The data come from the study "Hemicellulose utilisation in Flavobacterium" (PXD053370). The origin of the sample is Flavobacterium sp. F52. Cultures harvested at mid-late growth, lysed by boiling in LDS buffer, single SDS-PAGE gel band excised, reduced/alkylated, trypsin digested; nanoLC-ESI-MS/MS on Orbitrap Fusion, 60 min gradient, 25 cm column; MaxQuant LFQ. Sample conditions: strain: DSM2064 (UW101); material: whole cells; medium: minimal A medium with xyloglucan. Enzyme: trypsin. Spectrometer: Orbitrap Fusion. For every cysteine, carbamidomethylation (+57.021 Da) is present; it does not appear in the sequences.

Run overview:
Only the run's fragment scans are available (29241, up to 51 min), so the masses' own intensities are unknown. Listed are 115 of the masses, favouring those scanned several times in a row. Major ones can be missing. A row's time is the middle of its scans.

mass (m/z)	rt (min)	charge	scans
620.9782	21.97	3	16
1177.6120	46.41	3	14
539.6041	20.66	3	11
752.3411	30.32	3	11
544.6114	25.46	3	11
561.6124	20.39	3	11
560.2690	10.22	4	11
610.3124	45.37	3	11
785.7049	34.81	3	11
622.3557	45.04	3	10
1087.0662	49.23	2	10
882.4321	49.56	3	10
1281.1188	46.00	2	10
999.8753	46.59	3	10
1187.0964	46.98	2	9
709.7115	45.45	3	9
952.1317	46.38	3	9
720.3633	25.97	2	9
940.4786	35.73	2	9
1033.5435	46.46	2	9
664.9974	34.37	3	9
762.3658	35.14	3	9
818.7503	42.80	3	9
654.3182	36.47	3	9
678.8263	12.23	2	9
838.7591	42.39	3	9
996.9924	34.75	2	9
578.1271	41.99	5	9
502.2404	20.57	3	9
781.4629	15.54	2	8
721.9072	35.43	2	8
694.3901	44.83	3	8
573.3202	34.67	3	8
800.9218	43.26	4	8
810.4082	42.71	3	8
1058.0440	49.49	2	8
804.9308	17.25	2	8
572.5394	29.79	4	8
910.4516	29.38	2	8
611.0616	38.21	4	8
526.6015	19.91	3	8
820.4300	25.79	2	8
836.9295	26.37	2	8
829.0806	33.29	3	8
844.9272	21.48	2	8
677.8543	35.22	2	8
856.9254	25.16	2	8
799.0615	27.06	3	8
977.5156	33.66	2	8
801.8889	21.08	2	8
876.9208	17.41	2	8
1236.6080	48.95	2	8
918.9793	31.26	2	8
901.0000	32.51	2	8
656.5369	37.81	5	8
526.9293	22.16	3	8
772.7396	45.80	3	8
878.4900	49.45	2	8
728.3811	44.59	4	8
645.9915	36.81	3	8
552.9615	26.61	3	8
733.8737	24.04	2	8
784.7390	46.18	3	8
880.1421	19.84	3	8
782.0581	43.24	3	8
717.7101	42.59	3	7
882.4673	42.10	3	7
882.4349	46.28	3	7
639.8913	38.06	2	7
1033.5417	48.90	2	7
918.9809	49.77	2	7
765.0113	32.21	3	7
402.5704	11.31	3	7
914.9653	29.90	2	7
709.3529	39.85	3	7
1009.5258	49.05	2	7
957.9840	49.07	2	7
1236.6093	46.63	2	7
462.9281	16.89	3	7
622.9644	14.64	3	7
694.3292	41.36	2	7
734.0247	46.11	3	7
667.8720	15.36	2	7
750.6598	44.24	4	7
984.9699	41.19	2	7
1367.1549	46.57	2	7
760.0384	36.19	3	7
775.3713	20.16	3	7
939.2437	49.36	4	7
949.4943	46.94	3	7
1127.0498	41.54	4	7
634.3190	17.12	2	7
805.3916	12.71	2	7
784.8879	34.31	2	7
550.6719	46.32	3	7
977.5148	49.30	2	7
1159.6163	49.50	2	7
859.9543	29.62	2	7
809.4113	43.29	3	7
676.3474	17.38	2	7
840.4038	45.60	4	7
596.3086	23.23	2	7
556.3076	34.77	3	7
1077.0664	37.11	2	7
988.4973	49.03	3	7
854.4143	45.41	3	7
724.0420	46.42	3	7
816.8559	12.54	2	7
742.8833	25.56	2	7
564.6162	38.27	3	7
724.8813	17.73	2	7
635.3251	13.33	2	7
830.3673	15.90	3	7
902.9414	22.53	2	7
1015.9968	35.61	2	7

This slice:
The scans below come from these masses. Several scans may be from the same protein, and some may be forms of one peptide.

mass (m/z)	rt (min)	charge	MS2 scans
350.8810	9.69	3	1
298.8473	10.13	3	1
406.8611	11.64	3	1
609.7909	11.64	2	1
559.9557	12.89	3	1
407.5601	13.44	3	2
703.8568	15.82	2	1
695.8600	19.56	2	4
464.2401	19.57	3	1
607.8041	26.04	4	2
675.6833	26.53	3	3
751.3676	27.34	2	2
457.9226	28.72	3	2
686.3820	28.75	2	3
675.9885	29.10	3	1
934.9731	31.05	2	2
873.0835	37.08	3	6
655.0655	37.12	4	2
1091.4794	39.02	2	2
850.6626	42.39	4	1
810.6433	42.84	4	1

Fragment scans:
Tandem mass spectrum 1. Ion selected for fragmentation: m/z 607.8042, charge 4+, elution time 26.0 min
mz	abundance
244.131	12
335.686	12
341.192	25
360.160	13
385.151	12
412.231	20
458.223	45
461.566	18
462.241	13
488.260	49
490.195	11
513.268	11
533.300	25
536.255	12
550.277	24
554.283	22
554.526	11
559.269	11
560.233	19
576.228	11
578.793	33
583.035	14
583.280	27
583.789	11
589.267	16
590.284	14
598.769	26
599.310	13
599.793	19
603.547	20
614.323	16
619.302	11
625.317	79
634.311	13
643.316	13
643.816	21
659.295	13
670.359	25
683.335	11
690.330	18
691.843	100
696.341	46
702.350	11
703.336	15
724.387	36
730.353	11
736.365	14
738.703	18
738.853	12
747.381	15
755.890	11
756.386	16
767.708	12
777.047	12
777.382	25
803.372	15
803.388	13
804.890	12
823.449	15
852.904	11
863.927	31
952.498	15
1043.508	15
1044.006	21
Peak identities: 341.192 y3, 360.160 int(DMI), 412.231 y7^2, 458.223 b4, 461.566 y12^3, 488.260 y4, 490.195 int(DKDM), 554.283 y19^4, 560.233 int(PEGFE), 578.793 y10^2, 583.035 y20^4, 583.280 y20^4 M+1, 589.267 b5, 603.547 prec-NH3^4, 625.317 y5, 634.311 y11-H2O^2, 643.316 y11^2, 683.335 y12-NH3^2, 691.843 y12^2, 702.350 b6, 724.387 y6, 738.703 y19^3, 738.853 b13^2, 747.381 y13-NH3^2, 755.890 y13^2, 756.386 y13^2 M+1, 777.047 y20^3, 777.382 y20^3 M+1, 803.372 b14^2, 803.388 b7, 804.890 y14-NH3^2, 823.449 y7, 852.904 b15^2, 863.927 y15^2, 952.498 y8, 1043.508 y18^2, 1044.006 y18^2 M+1
Candidates, best first:
1. VDKDMITDKPEGFEVVHFHGK (0.99)

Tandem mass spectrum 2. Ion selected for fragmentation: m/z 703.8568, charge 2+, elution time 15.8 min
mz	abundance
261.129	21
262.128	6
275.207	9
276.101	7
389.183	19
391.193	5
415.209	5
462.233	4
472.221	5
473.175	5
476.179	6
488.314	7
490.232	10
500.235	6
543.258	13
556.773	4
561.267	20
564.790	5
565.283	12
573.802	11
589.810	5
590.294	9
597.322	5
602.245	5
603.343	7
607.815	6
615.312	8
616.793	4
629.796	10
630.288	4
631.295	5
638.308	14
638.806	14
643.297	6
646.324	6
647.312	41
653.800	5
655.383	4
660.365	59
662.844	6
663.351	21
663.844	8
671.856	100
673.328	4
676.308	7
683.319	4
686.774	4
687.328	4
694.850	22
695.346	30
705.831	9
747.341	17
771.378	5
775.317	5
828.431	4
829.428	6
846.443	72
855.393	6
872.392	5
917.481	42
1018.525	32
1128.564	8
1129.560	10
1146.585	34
Peak identities: 261.129 b2, 275.207 y2, 276.101 int(M(ox)Q), 389.183 b3, 415.209 y7-NH3^2, 462.233 a4, 472.221 b4-H2O, 473.175 int(WGDN), 488.314 y4, 490.232 b4, 543.258 b5-H2O, 561.267 b5, 564.790 y10-H2O^2, 565.283 y10-NH3^2, 573.802 y10^2, 603.343 y5, 615.312 y11-CH4SO^2, 638.308 y11-H2O^2, 638.806 y11-NH3^2, 647.312 y11^2, 660.365 y6, 671.856 prec-CH4SO^2, 694.850 prec-H2O^2, 695.346 prec-NH3^2, 747.341 b6, 828.431 y7-H2O, 846.443 y7, 855.393 b8-CH4SO, 917.481 y8, 1018.525 y9, 1129.560 y10-NH3, 1146.585 y10
Candidates, best first:
1. LM(ox)QTAWGDNVKK (0.99)

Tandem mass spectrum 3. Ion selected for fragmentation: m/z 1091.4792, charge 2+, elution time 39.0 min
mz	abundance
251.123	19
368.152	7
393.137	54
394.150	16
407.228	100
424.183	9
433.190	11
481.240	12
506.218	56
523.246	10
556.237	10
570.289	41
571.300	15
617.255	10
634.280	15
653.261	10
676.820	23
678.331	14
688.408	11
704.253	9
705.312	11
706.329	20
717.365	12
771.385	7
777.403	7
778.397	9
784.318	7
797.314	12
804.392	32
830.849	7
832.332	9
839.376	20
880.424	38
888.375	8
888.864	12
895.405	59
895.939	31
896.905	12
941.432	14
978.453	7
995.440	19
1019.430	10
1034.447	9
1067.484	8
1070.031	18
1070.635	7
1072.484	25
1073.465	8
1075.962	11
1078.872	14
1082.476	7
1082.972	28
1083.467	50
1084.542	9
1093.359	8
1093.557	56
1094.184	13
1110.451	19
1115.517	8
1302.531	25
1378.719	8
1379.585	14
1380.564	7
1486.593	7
Peak identities: 393.137 b3, 407.228 y3, 424.183 int(YPY), 506.218 b4, 570.289 y4, 617.255 b5-NH3, 634.280 b5, 705.312 b6, 717.365 y5, 804.392 b7, 880.424 y6, 888.375 b14^2, 895.405 y14^2, 941.432 b8, 995.440 y7, 1034.447 y16^2, 1072.484 b9, 1082.476 prec-H2O^2, 1082.972 prec-NH3^2, 1083.467 prec-NH3^2 M+1, 1110.451 y8, 1302.531 b11
Candidates, best first:
1. NYDIQAVHMDDYFYPYK (0.99)
Protein: a variant or close relative of Uncharacterized lipoprotein YddW, UPF0748 family (SAMN02927916_2817, A0ABY0LU83, Flavobacterium anhuiense)

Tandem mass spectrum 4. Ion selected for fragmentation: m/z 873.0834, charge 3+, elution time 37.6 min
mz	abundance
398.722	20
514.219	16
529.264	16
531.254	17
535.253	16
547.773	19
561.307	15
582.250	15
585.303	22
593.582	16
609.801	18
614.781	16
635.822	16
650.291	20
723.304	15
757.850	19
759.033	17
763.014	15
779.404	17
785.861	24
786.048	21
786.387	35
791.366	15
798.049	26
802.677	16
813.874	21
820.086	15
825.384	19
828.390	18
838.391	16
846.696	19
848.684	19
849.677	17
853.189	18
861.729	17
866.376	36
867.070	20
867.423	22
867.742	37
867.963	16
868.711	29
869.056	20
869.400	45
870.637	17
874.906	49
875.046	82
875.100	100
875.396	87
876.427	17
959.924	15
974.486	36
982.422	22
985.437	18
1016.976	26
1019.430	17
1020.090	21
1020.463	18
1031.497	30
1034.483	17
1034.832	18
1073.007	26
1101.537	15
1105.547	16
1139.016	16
Peak identities: 529.264 y4-NH3, 614.781 b11^2, 786.048 y22^3, 786.387 y22^3 M+1, 813.874 b15^2, 867.070 prec-H2O^3, 867.423 b8, 974.486 y9-NH3, 982.422 b9, 1031.497 y10-NH3, 1105.547 y11
Candidates, best first:
1. FNTGHNPVDFVFHGGSGSTLEEIR (0.60)
Protein: Fructose-bisphosphate aldolase (fbaA, A0A1G5AYS1, Flavobacterium anhuiense), if the peptide is right

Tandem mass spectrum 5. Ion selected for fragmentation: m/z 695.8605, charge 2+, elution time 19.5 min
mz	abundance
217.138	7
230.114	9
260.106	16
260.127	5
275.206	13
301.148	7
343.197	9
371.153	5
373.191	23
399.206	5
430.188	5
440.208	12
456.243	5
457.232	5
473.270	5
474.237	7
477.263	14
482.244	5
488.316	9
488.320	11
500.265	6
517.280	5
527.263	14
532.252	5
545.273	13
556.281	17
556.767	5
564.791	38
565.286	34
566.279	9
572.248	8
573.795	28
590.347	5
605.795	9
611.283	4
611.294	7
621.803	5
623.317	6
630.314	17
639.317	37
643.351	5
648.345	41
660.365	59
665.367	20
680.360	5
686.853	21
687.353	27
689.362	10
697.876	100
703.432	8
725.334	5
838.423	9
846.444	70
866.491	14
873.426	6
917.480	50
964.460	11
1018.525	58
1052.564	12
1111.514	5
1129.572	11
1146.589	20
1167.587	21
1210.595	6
Relative to scan 2, this peptide measures about 15.99 Da lighter. The peaks in common include that scan's y2, y4, y6, y7, y8, y9, y10 and y10^2. Shifted by that mass, divided by the ion's charge: scan 2's b3 to 373.191, b4 to 474.237, b5 to 545.273, y11^2 to 639.317.
Peak identities: 217.138 a2, 230.114 int(QT), 260.106 int(MQ), 275.206 y2, 301.148 int(QTA), 373.191 b3, 474.237 b4, 488.320 y4, 517.280 a5, 527.263 b5-H2O, 545.273 b5, 564.791 y10-H2O^2, 565.286 y10-NH3^2, 573.795 y10^2, 630.314 y11-H2O^2, 639.317 y11^2, 660.365 y6, 686.853 prec-H2O^2, 687.353 prec-H2O^2 M+1, 846.444 y7, 917.480 y8, 1018.525 y9, 1146.589 y10
Candidates, best first:
1. LMQTAWGDNVKK (0.99)

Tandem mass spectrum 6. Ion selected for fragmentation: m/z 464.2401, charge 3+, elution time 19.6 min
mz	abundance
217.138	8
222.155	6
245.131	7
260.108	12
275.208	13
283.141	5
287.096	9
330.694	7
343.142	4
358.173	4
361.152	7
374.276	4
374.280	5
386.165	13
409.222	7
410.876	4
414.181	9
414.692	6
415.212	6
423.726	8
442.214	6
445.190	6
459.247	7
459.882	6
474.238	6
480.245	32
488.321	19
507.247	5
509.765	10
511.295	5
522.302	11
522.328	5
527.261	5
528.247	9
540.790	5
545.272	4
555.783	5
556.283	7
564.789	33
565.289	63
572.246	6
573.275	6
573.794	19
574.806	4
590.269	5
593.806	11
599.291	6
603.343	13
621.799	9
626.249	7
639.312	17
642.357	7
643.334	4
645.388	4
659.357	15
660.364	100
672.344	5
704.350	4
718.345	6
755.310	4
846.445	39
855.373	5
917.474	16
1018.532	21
Same neutral mass as scan 5, in a different charge state and at about the same time. The peaks in common include that scan's y2, y4, y6, y7, y8, y9, y10^2 and y11^2.
Peak identities: 217.138 a2, 245.131 b2, 260.108 int(MQ), 275.208 y2, 287.096 int(GDN), 343.142 int(MQT-H2O), 361.152 int(MQT), 374.276 y3, 386.165 int(GDNV), 415.212 y7-NH3^2, 423.726 y7^2, 459.247 y8^2, 474.238 b4, 488.321 y4, 509.765 y9^2, 527.261 b5-H2O, 528.247 b5-NH3, 545.272 b5, 564.789 y10-H2O^2, 565.289 y10-NH3^2, 573.794 y10^2, 603.343 y5, 639.312 y11^2, 642.357 y6-H2O, 643.334 y6-NH3, 660.364 y6, 846.445 y7, 917.474 y8, 1018.532 y9
Candidates, best first:
1. LMQTAWGDNVKK (0.99)

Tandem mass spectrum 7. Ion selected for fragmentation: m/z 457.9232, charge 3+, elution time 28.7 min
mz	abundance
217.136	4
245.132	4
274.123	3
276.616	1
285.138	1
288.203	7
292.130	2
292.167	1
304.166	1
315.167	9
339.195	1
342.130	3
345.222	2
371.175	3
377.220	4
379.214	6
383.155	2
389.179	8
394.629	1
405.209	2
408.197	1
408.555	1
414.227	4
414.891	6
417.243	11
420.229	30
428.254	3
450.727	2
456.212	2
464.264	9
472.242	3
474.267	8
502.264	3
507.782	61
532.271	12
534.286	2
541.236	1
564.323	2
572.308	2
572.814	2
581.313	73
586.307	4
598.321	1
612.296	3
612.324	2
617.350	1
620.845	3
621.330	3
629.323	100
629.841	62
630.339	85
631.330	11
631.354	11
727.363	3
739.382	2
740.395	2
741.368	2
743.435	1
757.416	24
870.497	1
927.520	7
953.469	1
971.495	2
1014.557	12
Peak identities: 288.203 y2, 292.130 int(FSG), 315.167 y5^2, 342.130 int(PDE), 379.214 y6^2, 389.179 int(PFSG), 405.209 int(FSGI), 417.243 y3, 420.229 y11^3, 464.264 y8^2, 474.267 a5, 502.264 b5, 507.782 y9^2, 532.271 y4, 572.308 y10-H2O^2, 572.814 y10-H2O^2 M+1, 581.313 y10^2, 612.296 y5-NH3, 621.330 y11-NH3^2, 629.323 y5, 629.841 y11^2, 630.339 y11^2 M+1, 740.395 y6-NH3, 743.435 b7, 757.416 y6, 870.497 y7, 927.520 y8, 1014.557 y9
Candidates, best first:
1. IPFSGIKPDEIR (0.99)

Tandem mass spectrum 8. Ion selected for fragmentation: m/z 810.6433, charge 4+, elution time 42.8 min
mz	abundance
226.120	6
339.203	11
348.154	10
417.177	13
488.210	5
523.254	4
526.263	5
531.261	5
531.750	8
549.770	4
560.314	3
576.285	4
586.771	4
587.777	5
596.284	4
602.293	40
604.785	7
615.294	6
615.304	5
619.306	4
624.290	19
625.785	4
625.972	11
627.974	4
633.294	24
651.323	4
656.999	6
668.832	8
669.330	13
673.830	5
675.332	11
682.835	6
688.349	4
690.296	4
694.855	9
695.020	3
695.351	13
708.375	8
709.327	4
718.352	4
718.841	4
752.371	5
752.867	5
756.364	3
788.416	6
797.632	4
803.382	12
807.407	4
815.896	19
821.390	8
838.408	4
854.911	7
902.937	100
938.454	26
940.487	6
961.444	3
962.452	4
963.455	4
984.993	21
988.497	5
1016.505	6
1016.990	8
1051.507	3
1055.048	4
Peak identities: 339.203 int(PLQ), 417.177 int(PGFD), 531.750 b10-H2O^2, 560.314 y5, 596.284 b11-NH3^2, 602.293 y16^3, 604.785 b11^2, 624.290 b12-H2O^2, 625.972 y17^3, 633.294 b12^2, 673.830 b13-H2O^2, 675.332 y6, 682.835 b13^2, 690.296 b6-H2O, 694.855 y12^2, 695.351 y12^2 M+1, 718.352 b14^2, 752.371 y13^2, 752.867 y13^2 M+1, 788.416 y7, 803.382 b7-H2O, 821.390 b7, 902.937 y16^2, 938.454 y17^2, 961.444 b9-H2O, 962.452 b9-H2O M+1, 963.455 b9-H2O M+2, 1016.505 y19^2
Candidates, best first:
1. EPASHWITGTQGVAPGFDPLQMMIDEAGKR (0.90)
Protein: Uncharacterized lipoprotein YddW, UPF0748 family (SAMN02927916_2817, A0ABY0LU83, Flavobacterium anhuiense)

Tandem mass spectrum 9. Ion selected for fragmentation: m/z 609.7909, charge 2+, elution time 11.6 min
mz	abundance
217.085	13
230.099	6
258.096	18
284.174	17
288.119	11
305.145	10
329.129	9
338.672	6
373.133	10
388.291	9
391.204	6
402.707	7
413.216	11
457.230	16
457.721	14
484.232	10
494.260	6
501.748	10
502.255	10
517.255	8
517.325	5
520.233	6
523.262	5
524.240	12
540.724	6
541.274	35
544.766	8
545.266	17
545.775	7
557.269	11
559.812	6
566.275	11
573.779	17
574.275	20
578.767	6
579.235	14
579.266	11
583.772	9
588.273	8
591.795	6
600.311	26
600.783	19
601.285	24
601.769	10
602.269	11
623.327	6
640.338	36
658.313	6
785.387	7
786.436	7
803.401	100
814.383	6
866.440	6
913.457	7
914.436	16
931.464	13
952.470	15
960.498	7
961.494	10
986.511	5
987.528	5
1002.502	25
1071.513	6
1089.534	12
Peak identities: 217.085 b2, 284.174 y2, 288.119 b3, 413.216 y3, 457.230 y7-H2O^2, 457.721 y7-NH3^2, 501.748 y8^2, 523.262 y4-H2O, 524.240 y4-NH3, 541.274 y4, 557.269 y9-H2O^2, 566.275 y9^2, 579.235 b5, 600.783 prec-H2O^2, 601.285 prec-NH3^2, 623.327 y5-NH3, 640.338 y5, 785.387 y6-H2O, 803.401 y6, 913.457 y7-H2O, 914.436 y7-NH3, 931.464 y7, 1002.502 y8
Candidates, best first:
1. SEAQYVQEHK (0.99)

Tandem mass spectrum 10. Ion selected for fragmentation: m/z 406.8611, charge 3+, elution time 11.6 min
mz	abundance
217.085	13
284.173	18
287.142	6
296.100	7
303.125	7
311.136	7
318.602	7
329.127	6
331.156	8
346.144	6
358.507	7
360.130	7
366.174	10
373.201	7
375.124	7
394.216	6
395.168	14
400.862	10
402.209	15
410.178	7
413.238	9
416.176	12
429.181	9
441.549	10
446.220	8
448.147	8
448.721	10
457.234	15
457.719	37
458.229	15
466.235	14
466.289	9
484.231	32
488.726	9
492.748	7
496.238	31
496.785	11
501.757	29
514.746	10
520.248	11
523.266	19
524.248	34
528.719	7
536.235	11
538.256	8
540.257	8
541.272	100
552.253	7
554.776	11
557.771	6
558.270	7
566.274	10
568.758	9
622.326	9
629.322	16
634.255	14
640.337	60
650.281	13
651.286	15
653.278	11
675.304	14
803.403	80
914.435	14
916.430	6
The same neutral mass as scan 9, in a different charge state and at about the same time. Recurring here: scan 9's b2, y2, y4, y5, y6, y8^2 and y9^2.
Peak identities: 217.085 b2, 284.173 y2, 395.168 int(QEH), 400.862 prec-H2O^3, 402.209 y6^2, 416.176 b4, 457.234 y7-H2O^2, 457.719 y7-NH3^2, 466.235 y7^2, 492.748 y8-H2O^2, 501.757 y8^2, 523.266 y4-H2O, 524.248 y4-NH3, 541.272 y4, 557.771 y9-NH3^2, 558.270 y9-NH3^2 M+1, 566.274 y9^2, 622.326 y5-H2O, 640.337 y5, 803.403 y6, 914.435 y7-NH3
Candidates, best first:
1. SEAQYVQEHK (0.99)

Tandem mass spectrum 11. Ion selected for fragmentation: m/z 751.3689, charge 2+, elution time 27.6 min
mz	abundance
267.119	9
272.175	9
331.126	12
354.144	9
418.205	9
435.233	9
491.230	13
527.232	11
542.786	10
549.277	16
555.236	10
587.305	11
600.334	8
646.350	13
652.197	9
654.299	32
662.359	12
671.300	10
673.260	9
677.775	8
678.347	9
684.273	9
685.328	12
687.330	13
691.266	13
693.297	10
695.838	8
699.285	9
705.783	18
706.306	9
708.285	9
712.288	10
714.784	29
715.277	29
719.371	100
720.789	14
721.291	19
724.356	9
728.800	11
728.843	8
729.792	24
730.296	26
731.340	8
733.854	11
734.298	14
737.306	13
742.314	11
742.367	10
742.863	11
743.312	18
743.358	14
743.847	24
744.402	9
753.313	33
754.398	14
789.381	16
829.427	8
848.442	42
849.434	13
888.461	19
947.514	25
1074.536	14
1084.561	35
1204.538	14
Peak identities: 418.205 y3-NH3, 435.233 y3, 542.786 y8^2, 549.277 y4, 555.236 b5, 654.299 b6, 662.359 y5, 719.371 prec-CH4SO^2, 742.367 prec-H2O^2, 742.863 prec-NH3^2, 743.358 prec-NH3^2 M+1, 848.442 y6, 947.514 y7, 1084.561 y8
Candidates, best first:
1. GM(ox)NVHVWLNPYR (0.99)
Protein: Uncharacterized lipoprotein YddW, UPF0748 family (SAMN02927916_2817, A0ABY0LU83, Flavobacterium anhuiense)

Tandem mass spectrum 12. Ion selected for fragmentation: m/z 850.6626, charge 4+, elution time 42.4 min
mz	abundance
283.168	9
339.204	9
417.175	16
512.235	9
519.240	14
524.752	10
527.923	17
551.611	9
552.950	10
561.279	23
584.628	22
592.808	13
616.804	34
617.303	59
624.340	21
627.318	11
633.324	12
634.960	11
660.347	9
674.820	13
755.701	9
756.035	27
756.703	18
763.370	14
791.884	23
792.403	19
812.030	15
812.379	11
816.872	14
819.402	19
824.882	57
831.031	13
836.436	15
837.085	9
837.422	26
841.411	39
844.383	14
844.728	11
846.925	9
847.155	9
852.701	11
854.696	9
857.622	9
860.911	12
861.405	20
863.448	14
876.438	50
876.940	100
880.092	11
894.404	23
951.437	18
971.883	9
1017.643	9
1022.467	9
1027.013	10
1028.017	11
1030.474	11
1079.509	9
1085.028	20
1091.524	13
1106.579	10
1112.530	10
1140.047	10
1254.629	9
Peak identities: 339.204 int(PLQ), 417.175 int(PGFD), 519.240 y5, 527.923 b15^3, 584.628 b17^3, 616.804 y11^2, 755.701 b22^3, 763.370 y7, 824.882 y15^2, 876.438 b17^2, 876.940 b17^2 M+1, 894.404 y8, 1022.467 y9, 1027.013 b20^2
Candidates, best first:
1. STKEPASHWITGTQGVAPGFDPLQMMIDEAGK (0.90)
Protein: Uncharacterized lipoprotein YddW, UPF0748 family (SAMN02927916_2817, A0ABY0LU83, Flavobacterium anhuiense)

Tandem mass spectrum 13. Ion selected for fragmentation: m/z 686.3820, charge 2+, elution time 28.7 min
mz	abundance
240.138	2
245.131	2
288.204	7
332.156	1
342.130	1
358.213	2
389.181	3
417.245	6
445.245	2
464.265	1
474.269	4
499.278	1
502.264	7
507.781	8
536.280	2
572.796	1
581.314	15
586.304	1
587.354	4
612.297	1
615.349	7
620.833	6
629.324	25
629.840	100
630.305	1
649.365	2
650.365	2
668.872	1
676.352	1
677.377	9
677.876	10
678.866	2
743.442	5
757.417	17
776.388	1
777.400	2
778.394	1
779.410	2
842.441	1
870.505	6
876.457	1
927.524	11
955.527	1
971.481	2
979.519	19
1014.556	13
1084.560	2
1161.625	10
The same neutral mass as scan 7, in a different charge state and at about the same time. Recurring here: that scan's y6, y7, y8, y8^2, y9, y9^2, y10^2 and y11^2.
Peak identities: 288.204 y2, 342.130 int(PDE), 358.213 b3, 389.181 int(PFSG), 417.245 y3, 445.245 b4, 464.265 y8^2, 474.269 a5, 502.264 b5, 507.781 y9^2, 572.796 y10-NH3^2, 581.314 y10^2, 587.354 a6, 612.297 y5-NH3, 615.349 b6, 620.833 y11-H2O^2, 629.324 y5, 629.840 y11^2, 677.377 prec-H2O^2, 677.876 prec-NH3^2, 743.442 b7, 757.417 y6, 870.505 y7, 927.524 y8, 955.527 b9, 1014.556 y9, 1084.560 b10, 1161.625 y10
Candidates, best first:
1. IPFSGIKPDEIR (0.99)

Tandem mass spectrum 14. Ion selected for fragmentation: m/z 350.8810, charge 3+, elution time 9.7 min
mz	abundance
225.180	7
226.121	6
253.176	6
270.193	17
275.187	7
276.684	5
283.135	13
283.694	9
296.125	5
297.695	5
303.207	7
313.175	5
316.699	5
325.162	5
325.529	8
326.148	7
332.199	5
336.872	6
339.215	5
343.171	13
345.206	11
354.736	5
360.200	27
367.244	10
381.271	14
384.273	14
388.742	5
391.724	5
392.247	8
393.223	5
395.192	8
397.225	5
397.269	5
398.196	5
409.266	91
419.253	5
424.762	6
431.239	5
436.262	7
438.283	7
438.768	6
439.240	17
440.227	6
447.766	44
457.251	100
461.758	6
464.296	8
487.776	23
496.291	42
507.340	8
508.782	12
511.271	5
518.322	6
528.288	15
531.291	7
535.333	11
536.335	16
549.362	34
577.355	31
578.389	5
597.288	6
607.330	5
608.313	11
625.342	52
Peak identities: 270.193 b2, 297.695 b5^2, 313.175 y6^2, 343.171 y3-NH3, 345.206 prec-NH3^3, 360.200 y3, 367.244 int(LRP), 409.266 b3-NH3, 438.283 int(LRPA), 439.240 y4-H2O, 440.227 y4-NH3, 447.766 y8^2, 457.251 y4, 528.288 y5, 577.355 b5-NH3, 608.313 y6-NH3, 625.342 y6
Candidates, best first:
1. RLRPAPQGR (0.99)
Protein: Large ribosomal subunit protein uL22 (rplV, A0A1G5J6Y2, Flavobacterium anhuiense)

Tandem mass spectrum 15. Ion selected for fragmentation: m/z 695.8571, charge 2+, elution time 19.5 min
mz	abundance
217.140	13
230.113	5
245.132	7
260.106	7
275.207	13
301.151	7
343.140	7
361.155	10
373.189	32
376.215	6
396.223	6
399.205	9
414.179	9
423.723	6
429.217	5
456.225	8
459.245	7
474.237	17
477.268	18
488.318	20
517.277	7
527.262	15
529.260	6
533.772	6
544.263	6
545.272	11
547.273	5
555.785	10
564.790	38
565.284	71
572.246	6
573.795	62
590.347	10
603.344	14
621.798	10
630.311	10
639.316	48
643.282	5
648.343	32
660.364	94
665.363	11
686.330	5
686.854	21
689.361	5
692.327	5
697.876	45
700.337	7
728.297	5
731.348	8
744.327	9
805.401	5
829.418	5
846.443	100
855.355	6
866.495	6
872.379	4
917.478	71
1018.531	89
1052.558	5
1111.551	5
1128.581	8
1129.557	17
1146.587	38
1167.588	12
Same neutral mass as scan 6, in a different charge state and at about the same time. Shared peaks include that scan's y6, y7, y7^2, y8, y8^2, y9, y10^2 and y11^2.
Peak identities: 230.113 int(QT), 245.132 b2, 260.106 int(MQ), 275.207 y2, 301.151 int(QTA), 343.140 int(MQT-H2O), 361.155 int(MQT), 373.189 b3, 423.723 y7^2, 456.225 b4-H2O, 459.245 y8^2, 474.237 b4, 488.318 y4, 517.277 a5, 527.262 b5-H2O, 545.272 b5, 564.790 y10-H2O^2, 565.284 y10-NH3^2, 573.795 y10^2, 603.344 y5, 630.311 y11-H2O^2, 639.316 y11^2, 660.364 y6, 686.854 prec-H2O^2, 731.348 b6, 829.418 y7-NH3, 846.443 y7, 917.478 y8, 1018.531 y9, 1128.581 y10-H2O, 1129.557 y10-NH3, 1146.587 y10
Candidates, best first:
1. LMQTAWGDNVKK (0.99)

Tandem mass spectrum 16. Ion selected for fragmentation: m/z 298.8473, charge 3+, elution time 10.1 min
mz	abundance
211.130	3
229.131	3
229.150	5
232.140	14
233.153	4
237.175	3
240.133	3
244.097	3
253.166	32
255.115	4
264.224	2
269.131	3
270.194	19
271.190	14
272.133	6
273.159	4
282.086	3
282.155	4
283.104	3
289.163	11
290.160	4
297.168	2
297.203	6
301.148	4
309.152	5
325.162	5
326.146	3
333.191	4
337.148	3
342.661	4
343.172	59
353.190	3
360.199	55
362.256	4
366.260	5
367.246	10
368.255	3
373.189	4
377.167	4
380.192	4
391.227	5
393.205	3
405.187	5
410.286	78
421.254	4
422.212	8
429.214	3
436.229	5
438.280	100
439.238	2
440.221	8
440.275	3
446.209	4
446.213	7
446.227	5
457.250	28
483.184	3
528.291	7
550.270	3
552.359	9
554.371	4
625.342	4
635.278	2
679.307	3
Compared with scan 14, this peptide measures about 156.10 Da lighter. Recurring here: scan 14's y3, y4, y5 and y6.
Peak identities: 211.130 b4-NH3^2, 229.131 y4^2, 232.140 y2, 253.166 b2-NH3, 270.194 b2, 343.172 y3-NH3, 360.199 y3, 367.246 b3, 391.227 y7^2, 410.286 a4, 421.254 b4-NH3, 438.280 b4, 440.221 y4-NH3, 457.250 y4, 528.291 y5, 625.342 y6
Candidates, best first:
1. LRPAPQGR (0.99)
Protein: Large ribosomal subunit protein uL22 (rplV, A0A1G5J6Y2, Flavobacterium anhuiense)

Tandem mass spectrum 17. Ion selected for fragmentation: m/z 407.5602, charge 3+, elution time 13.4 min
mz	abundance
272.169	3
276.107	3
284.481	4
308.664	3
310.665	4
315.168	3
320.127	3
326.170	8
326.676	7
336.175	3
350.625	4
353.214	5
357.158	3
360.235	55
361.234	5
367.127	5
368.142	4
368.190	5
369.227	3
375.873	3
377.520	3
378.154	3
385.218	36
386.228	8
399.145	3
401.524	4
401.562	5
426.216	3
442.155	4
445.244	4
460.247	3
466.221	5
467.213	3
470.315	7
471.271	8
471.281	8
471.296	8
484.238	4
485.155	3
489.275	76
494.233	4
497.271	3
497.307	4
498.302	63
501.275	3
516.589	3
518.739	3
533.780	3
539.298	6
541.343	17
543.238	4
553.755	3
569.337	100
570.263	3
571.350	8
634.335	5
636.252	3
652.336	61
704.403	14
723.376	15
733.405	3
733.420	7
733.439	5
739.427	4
Peak identities: 326.676 y5^2, 360.235 y3, 368.190 b3-NH3, 385.218 b3, 401.562 prec-H2O^3, 471.271 y4-H2O, 489.275 y4, 498.302 b4, 541.343 a5, 569.337 b5, 634.335 y5-H2O, 652.336 y5, 723.376 y6
Candidates, best first:
1. RVELAYEGKR (0.99)
Protein: SusD family protein (BB050_03336, A0AAC9D2K0, Flavobacterium anhuiense)

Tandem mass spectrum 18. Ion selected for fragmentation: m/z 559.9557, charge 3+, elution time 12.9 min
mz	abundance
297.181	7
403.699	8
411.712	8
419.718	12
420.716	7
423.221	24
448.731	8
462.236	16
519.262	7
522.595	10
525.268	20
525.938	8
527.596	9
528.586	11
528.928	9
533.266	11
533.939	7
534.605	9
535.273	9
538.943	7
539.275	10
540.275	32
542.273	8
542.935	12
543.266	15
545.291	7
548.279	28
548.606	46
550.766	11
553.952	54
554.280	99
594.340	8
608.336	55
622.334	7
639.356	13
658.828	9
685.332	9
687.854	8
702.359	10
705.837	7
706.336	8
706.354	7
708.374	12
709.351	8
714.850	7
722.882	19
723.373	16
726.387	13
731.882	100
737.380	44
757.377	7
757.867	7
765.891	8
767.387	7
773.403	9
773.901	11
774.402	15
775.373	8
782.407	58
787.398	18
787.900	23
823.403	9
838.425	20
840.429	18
Peak identities: 411.712 b8-H2O^2, 419.718 y7^2, 420.716 b8^2, 423.221 y3, 462.236 b9-H2O^2, 553.952 prec-H2O^3, 554.280 prec-NH3^3, 608.336 y5, 622.334 b6-NH3, 639.356 b6, 708.374 b7-H2O, 709.351 b7-NH3, 722.882 y13-H2O^2, 723.373 y13-NH3^2, 726.387 b7, 731.882 y13^2, 737.380 y6, 757.377 b14-H2O^2, 757.867 b14-NH3^2, 773.403 y14-H2O^2, 773.901 y14-NH3^2, 774.402 y14-NH3^2 M+1, 782.407 y14^2, 823.403 b8-NH3, 838.425 y7, 840.429 b8
Candidates, best first:
1. NTGRPLSNTEGKFEK (0.99)
Protein: beta-glucosidase (SAMN02927916_1217, A0ABY0LFY5, Flavobacterium anhuiense)

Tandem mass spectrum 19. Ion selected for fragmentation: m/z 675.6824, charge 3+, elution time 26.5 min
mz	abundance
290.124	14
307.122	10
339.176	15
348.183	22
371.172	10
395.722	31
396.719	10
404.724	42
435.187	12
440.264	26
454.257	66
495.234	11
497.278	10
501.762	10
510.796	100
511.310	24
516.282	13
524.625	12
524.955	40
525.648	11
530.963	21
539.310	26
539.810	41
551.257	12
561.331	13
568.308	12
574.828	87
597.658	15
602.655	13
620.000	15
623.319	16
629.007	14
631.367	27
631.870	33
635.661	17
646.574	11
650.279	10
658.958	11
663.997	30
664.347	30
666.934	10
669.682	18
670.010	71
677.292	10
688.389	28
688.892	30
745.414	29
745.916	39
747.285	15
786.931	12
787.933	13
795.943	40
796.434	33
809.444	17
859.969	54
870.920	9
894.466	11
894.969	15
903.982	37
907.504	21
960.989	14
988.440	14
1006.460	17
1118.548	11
Peak identities: 307.122 y3, 339.176 b6-H2O^2, 348.183 b6^2, 395.722 b7-H2O^2, 404.724 b7^2, 435.187 y4, 454.257 b8^2, 495.234 b4, 510.796 b9^2, 539.310 b10^2, 574.828 b11^2, 631.367 b12^2, 631.870 b12^2 M+1, 650.279 y6, 669.682 prec-H2O^3, 670.010 prec-NH3^3, 688.389 b13^2, 688.892 b13^2 M+1, 745.414 b14^2, 745.916 b14^2 M+1, 747.285 y7-NH3, 786.931 b15-H2O^2, 795.943 b15^2, 859.969 b16^2, 894.466 b17-H2O^2, 894.969 b17-NH3^2, 907.504 b8, 988.440 y10-NH3, 1118.548 y11
Candidates, best first:
1. RSNHVTIVLGAINNTQSNS (0.99)
Protein: Large ribosomal subunit protein uL22 (rplV, A0A1G5J6Y2, Flavobacterium anhuiense)

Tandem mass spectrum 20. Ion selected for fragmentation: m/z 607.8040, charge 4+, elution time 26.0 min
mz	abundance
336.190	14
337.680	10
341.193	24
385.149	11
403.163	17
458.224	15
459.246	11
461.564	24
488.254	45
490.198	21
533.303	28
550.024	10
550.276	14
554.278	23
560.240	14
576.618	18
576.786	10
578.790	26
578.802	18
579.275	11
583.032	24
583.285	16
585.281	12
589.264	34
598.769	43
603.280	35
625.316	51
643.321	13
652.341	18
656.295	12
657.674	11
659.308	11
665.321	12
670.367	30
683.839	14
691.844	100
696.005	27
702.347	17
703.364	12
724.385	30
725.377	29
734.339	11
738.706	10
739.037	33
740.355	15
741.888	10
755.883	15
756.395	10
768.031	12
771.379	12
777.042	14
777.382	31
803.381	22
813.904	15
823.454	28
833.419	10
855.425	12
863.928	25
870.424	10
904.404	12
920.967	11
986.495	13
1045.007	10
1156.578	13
Same precursor as scan 1 and at about the same time. Recurring here: scan 1's y12^2, y12^3, y13^2, y15^2, y19^3, y19^4, y20^3 and y20^4.
Peak identities: 341.193 y3, 458.224 b4, 461.564 y12^3, 488.254 y4, 490.198 int(DKDM), 554.278 y19^4, 578.802 y10^2, 583.032 y20^4, 583.285 y20^4 M+1, 589.264 b5, 625.316 y5, 643.321 y11^2, 657.674 y17^3, 665.321 b12^2, 691.844 y12^2, 696.005 y18^3, 702.347 b6, 724.385 y6, 738.706 y19^3, 755.883 y13^2, 777.042 y20^3, 777.382 y20^3 M+1, 803.381 b7, 823.454 y7, 855.425 y15-NH3^2, 863.928 y15^2, 1156.578 y10
Candidates, best first:
1. VDKDMITDKPEGFEVVHFHGK (0.99)

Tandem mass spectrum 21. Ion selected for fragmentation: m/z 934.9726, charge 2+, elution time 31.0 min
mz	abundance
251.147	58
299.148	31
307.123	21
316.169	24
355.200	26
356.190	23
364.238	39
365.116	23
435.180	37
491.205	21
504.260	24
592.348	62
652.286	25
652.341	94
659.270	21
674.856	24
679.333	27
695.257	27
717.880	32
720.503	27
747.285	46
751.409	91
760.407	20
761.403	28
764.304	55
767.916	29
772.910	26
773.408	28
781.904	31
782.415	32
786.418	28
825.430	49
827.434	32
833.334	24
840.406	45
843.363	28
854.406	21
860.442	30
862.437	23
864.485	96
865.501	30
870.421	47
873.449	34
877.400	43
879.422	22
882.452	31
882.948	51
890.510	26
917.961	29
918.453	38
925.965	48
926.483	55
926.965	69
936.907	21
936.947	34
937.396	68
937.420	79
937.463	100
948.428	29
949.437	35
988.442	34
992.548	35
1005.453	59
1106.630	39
Relative to scan 19, the neutral mass is about 156.09 Da lighter. Shared peaks include scan 19's y3 and y4. Moved by the same mass, divided by the ion's charge: scan 19's b8 to 751.409 (b7 here), b15^2 to 717.880 (b14^2 here), b16^2 to 781.904 (b15^2 here).
Peak identities: 307.123 y3, 356.190 int(GAIN), 435.180 y4, 652.341 b6, 717.880 b14^2, 747.285 y7-NH3, 751.409 b7, 764.304 y7, 772.910 b15-H2O^2, 773.408 b15-NH3^2, 781.904 b15^2, 825.430 b16^2, 864.485 b8, 873.449 b17-H2O^2, 877.400 y8, 882.452 b17^2, 882.948 y17-NH3^2, 925.965 prec-H2O^2, 948.428 y9, 988.442 y10-NH3, 992.548 b10, 1005.453 y10
Candidates, best first:
1. SNHVTIVLGAINNTQSNS (0.99)
Protein: Large ribosomal subunit protein uL22 (rplV, A0A1G5J6Y2, Flavobacterium anhuiense)

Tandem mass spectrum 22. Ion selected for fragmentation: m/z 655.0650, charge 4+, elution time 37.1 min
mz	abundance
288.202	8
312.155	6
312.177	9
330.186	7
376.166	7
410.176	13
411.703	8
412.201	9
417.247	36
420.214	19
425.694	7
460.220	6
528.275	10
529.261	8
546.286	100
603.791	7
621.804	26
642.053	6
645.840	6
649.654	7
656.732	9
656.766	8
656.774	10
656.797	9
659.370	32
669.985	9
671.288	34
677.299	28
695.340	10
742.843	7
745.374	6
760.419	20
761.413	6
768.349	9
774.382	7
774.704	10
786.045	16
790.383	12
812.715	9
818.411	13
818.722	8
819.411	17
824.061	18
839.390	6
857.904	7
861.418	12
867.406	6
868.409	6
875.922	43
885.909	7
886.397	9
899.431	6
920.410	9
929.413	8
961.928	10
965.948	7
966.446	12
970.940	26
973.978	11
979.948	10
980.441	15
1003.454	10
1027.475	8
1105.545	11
Peak identities: 288.202 y2, 312.155 int(PVD), 330.186 y5^2, 376.166 b7-NH3^2, 410.176 int(NTGH), 417.247 y3, 425.694 b8-NH3^2, 528.275 y4-H2O, 529.261 y4-NH3, 546.286 y4, 621.804 y12^2, 649.654 y18^3, 659.370 y5, 671.288 b6, 695.340 y13^2, 760.419 y6, 768.349 b7, 786.045 y22^3, 818.411 y15^2, 824.061 y23^3, 867.406 b8, 868.409 b8 M+1, 875.922 y16^2, 885.909 b17^2, 920.410 b18-H2O^2, 929.413 b18^2, 970.940 b19-H2O^2, 973.978 y18^2, 979.948 b19^2, 980.441 b19^2 M+1, 1027.475 b20-H2O^2, 1105.545 y11
Candidates, best first:
1. FNTGHNPVDFVFHGGSGSTLEEIR (0.99)
Protein: Fructose-bisphosphate aldolase (fbaA, A0A1G5AYS1, Flavobacterium anhuiense)

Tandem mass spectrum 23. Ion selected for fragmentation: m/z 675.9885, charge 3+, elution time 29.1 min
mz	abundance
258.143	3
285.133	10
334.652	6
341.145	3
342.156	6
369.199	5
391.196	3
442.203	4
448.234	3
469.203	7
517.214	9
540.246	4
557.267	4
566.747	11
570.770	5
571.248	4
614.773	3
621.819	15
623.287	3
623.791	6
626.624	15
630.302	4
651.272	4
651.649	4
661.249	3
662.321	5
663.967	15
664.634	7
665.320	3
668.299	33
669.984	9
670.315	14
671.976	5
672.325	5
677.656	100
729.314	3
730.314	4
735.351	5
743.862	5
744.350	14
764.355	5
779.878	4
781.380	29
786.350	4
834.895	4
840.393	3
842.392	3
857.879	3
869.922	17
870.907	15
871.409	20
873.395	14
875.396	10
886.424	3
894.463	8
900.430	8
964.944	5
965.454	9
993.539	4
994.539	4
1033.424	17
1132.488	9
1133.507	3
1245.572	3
Peak identities: no assignments
Candidates, best first: unidentified

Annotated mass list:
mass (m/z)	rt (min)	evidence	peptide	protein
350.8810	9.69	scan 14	RLRPAPQGR	rplV
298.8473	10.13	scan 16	LRPAPQGR	rplV
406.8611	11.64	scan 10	SEAQYVQEHK	-
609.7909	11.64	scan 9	SEAQYVQEHK	-
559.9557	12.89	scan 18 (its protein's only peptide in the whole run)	NTGRPLSNTEGKFEK	beta-glucosidase (A0ABY0LFY5) (rests on one peptide)
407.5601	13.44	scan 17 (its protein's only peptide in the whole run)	RVELAYEGKR	SusD family protein (A0AAC9D2K0) (rests on one peptide)
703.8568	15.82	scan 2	LM(ox)QTAWGDNVKK	-
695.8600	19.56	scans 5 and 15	LMQTAWGDNVKK	-
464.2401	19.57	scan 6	LMQTAWGDNVKK	-
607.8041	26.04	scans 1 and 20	VDKDMITDKPEGFEVVHFHGK	-
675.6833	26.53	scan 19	RSNHVTIVLGAINNTQSNS	rplV
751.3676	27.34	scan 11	GM(ox)NVHVWLNPYR	Uncharacterized lipoprotein YddW, UPF0748 family (A0ABY0LU83)
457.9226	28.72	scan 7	IPFSGIKPDEIR	-
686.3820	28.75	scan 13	IPFSGIKPDEIR	-
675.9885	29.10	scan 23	unassigned	-
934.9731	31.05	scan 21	SNHVTIVLGAINNTQSNS	rplV
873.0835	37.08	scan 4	FNTGHNPVDFVFHGGSGSTLEEIR (uncertain)	fbaA, if the peptide is right
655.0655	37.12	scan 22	FNTGHNPVDFVFHGGSGSTLEEIR	fbaA
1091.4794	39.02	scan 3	NYDIQAVHMDDYFYPYK	a variant or close relative of Uncharacterized lipoprotein YddW, UPF0748 family (A0ABY0LU83)
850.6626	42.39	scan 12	STKEPASHWITGTQGVAPGFDPLQMMIDEAGK	Uncharacterized lipoprotein YddW, UPF0748 family (A0ABY0LU83)
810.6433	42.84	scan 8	EPASHWITGTQGVAPGFDPLQMMIDEAGKR	Uncharacterized lipoprotein YddW, UPF0748 family (A0ABY0LU83)

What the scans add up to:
- Scans 3, 8, 11 and 12: 4 peptides of Uncharacterized lipoprotein YddW, UPF0748 family (SAMN02927916_2817, A0ABY0LU83, Flavobacterium anhuiense) or of its close relatives.
- Scans 14, 16, 19 and 21: 4 peptides of Large ribosomal subunit protein uL22 (rplV, A0A1G5J6Y2, Flavobacterium anhuiense). These scans cover residues 104-112 and 119-137 of its 137 residues.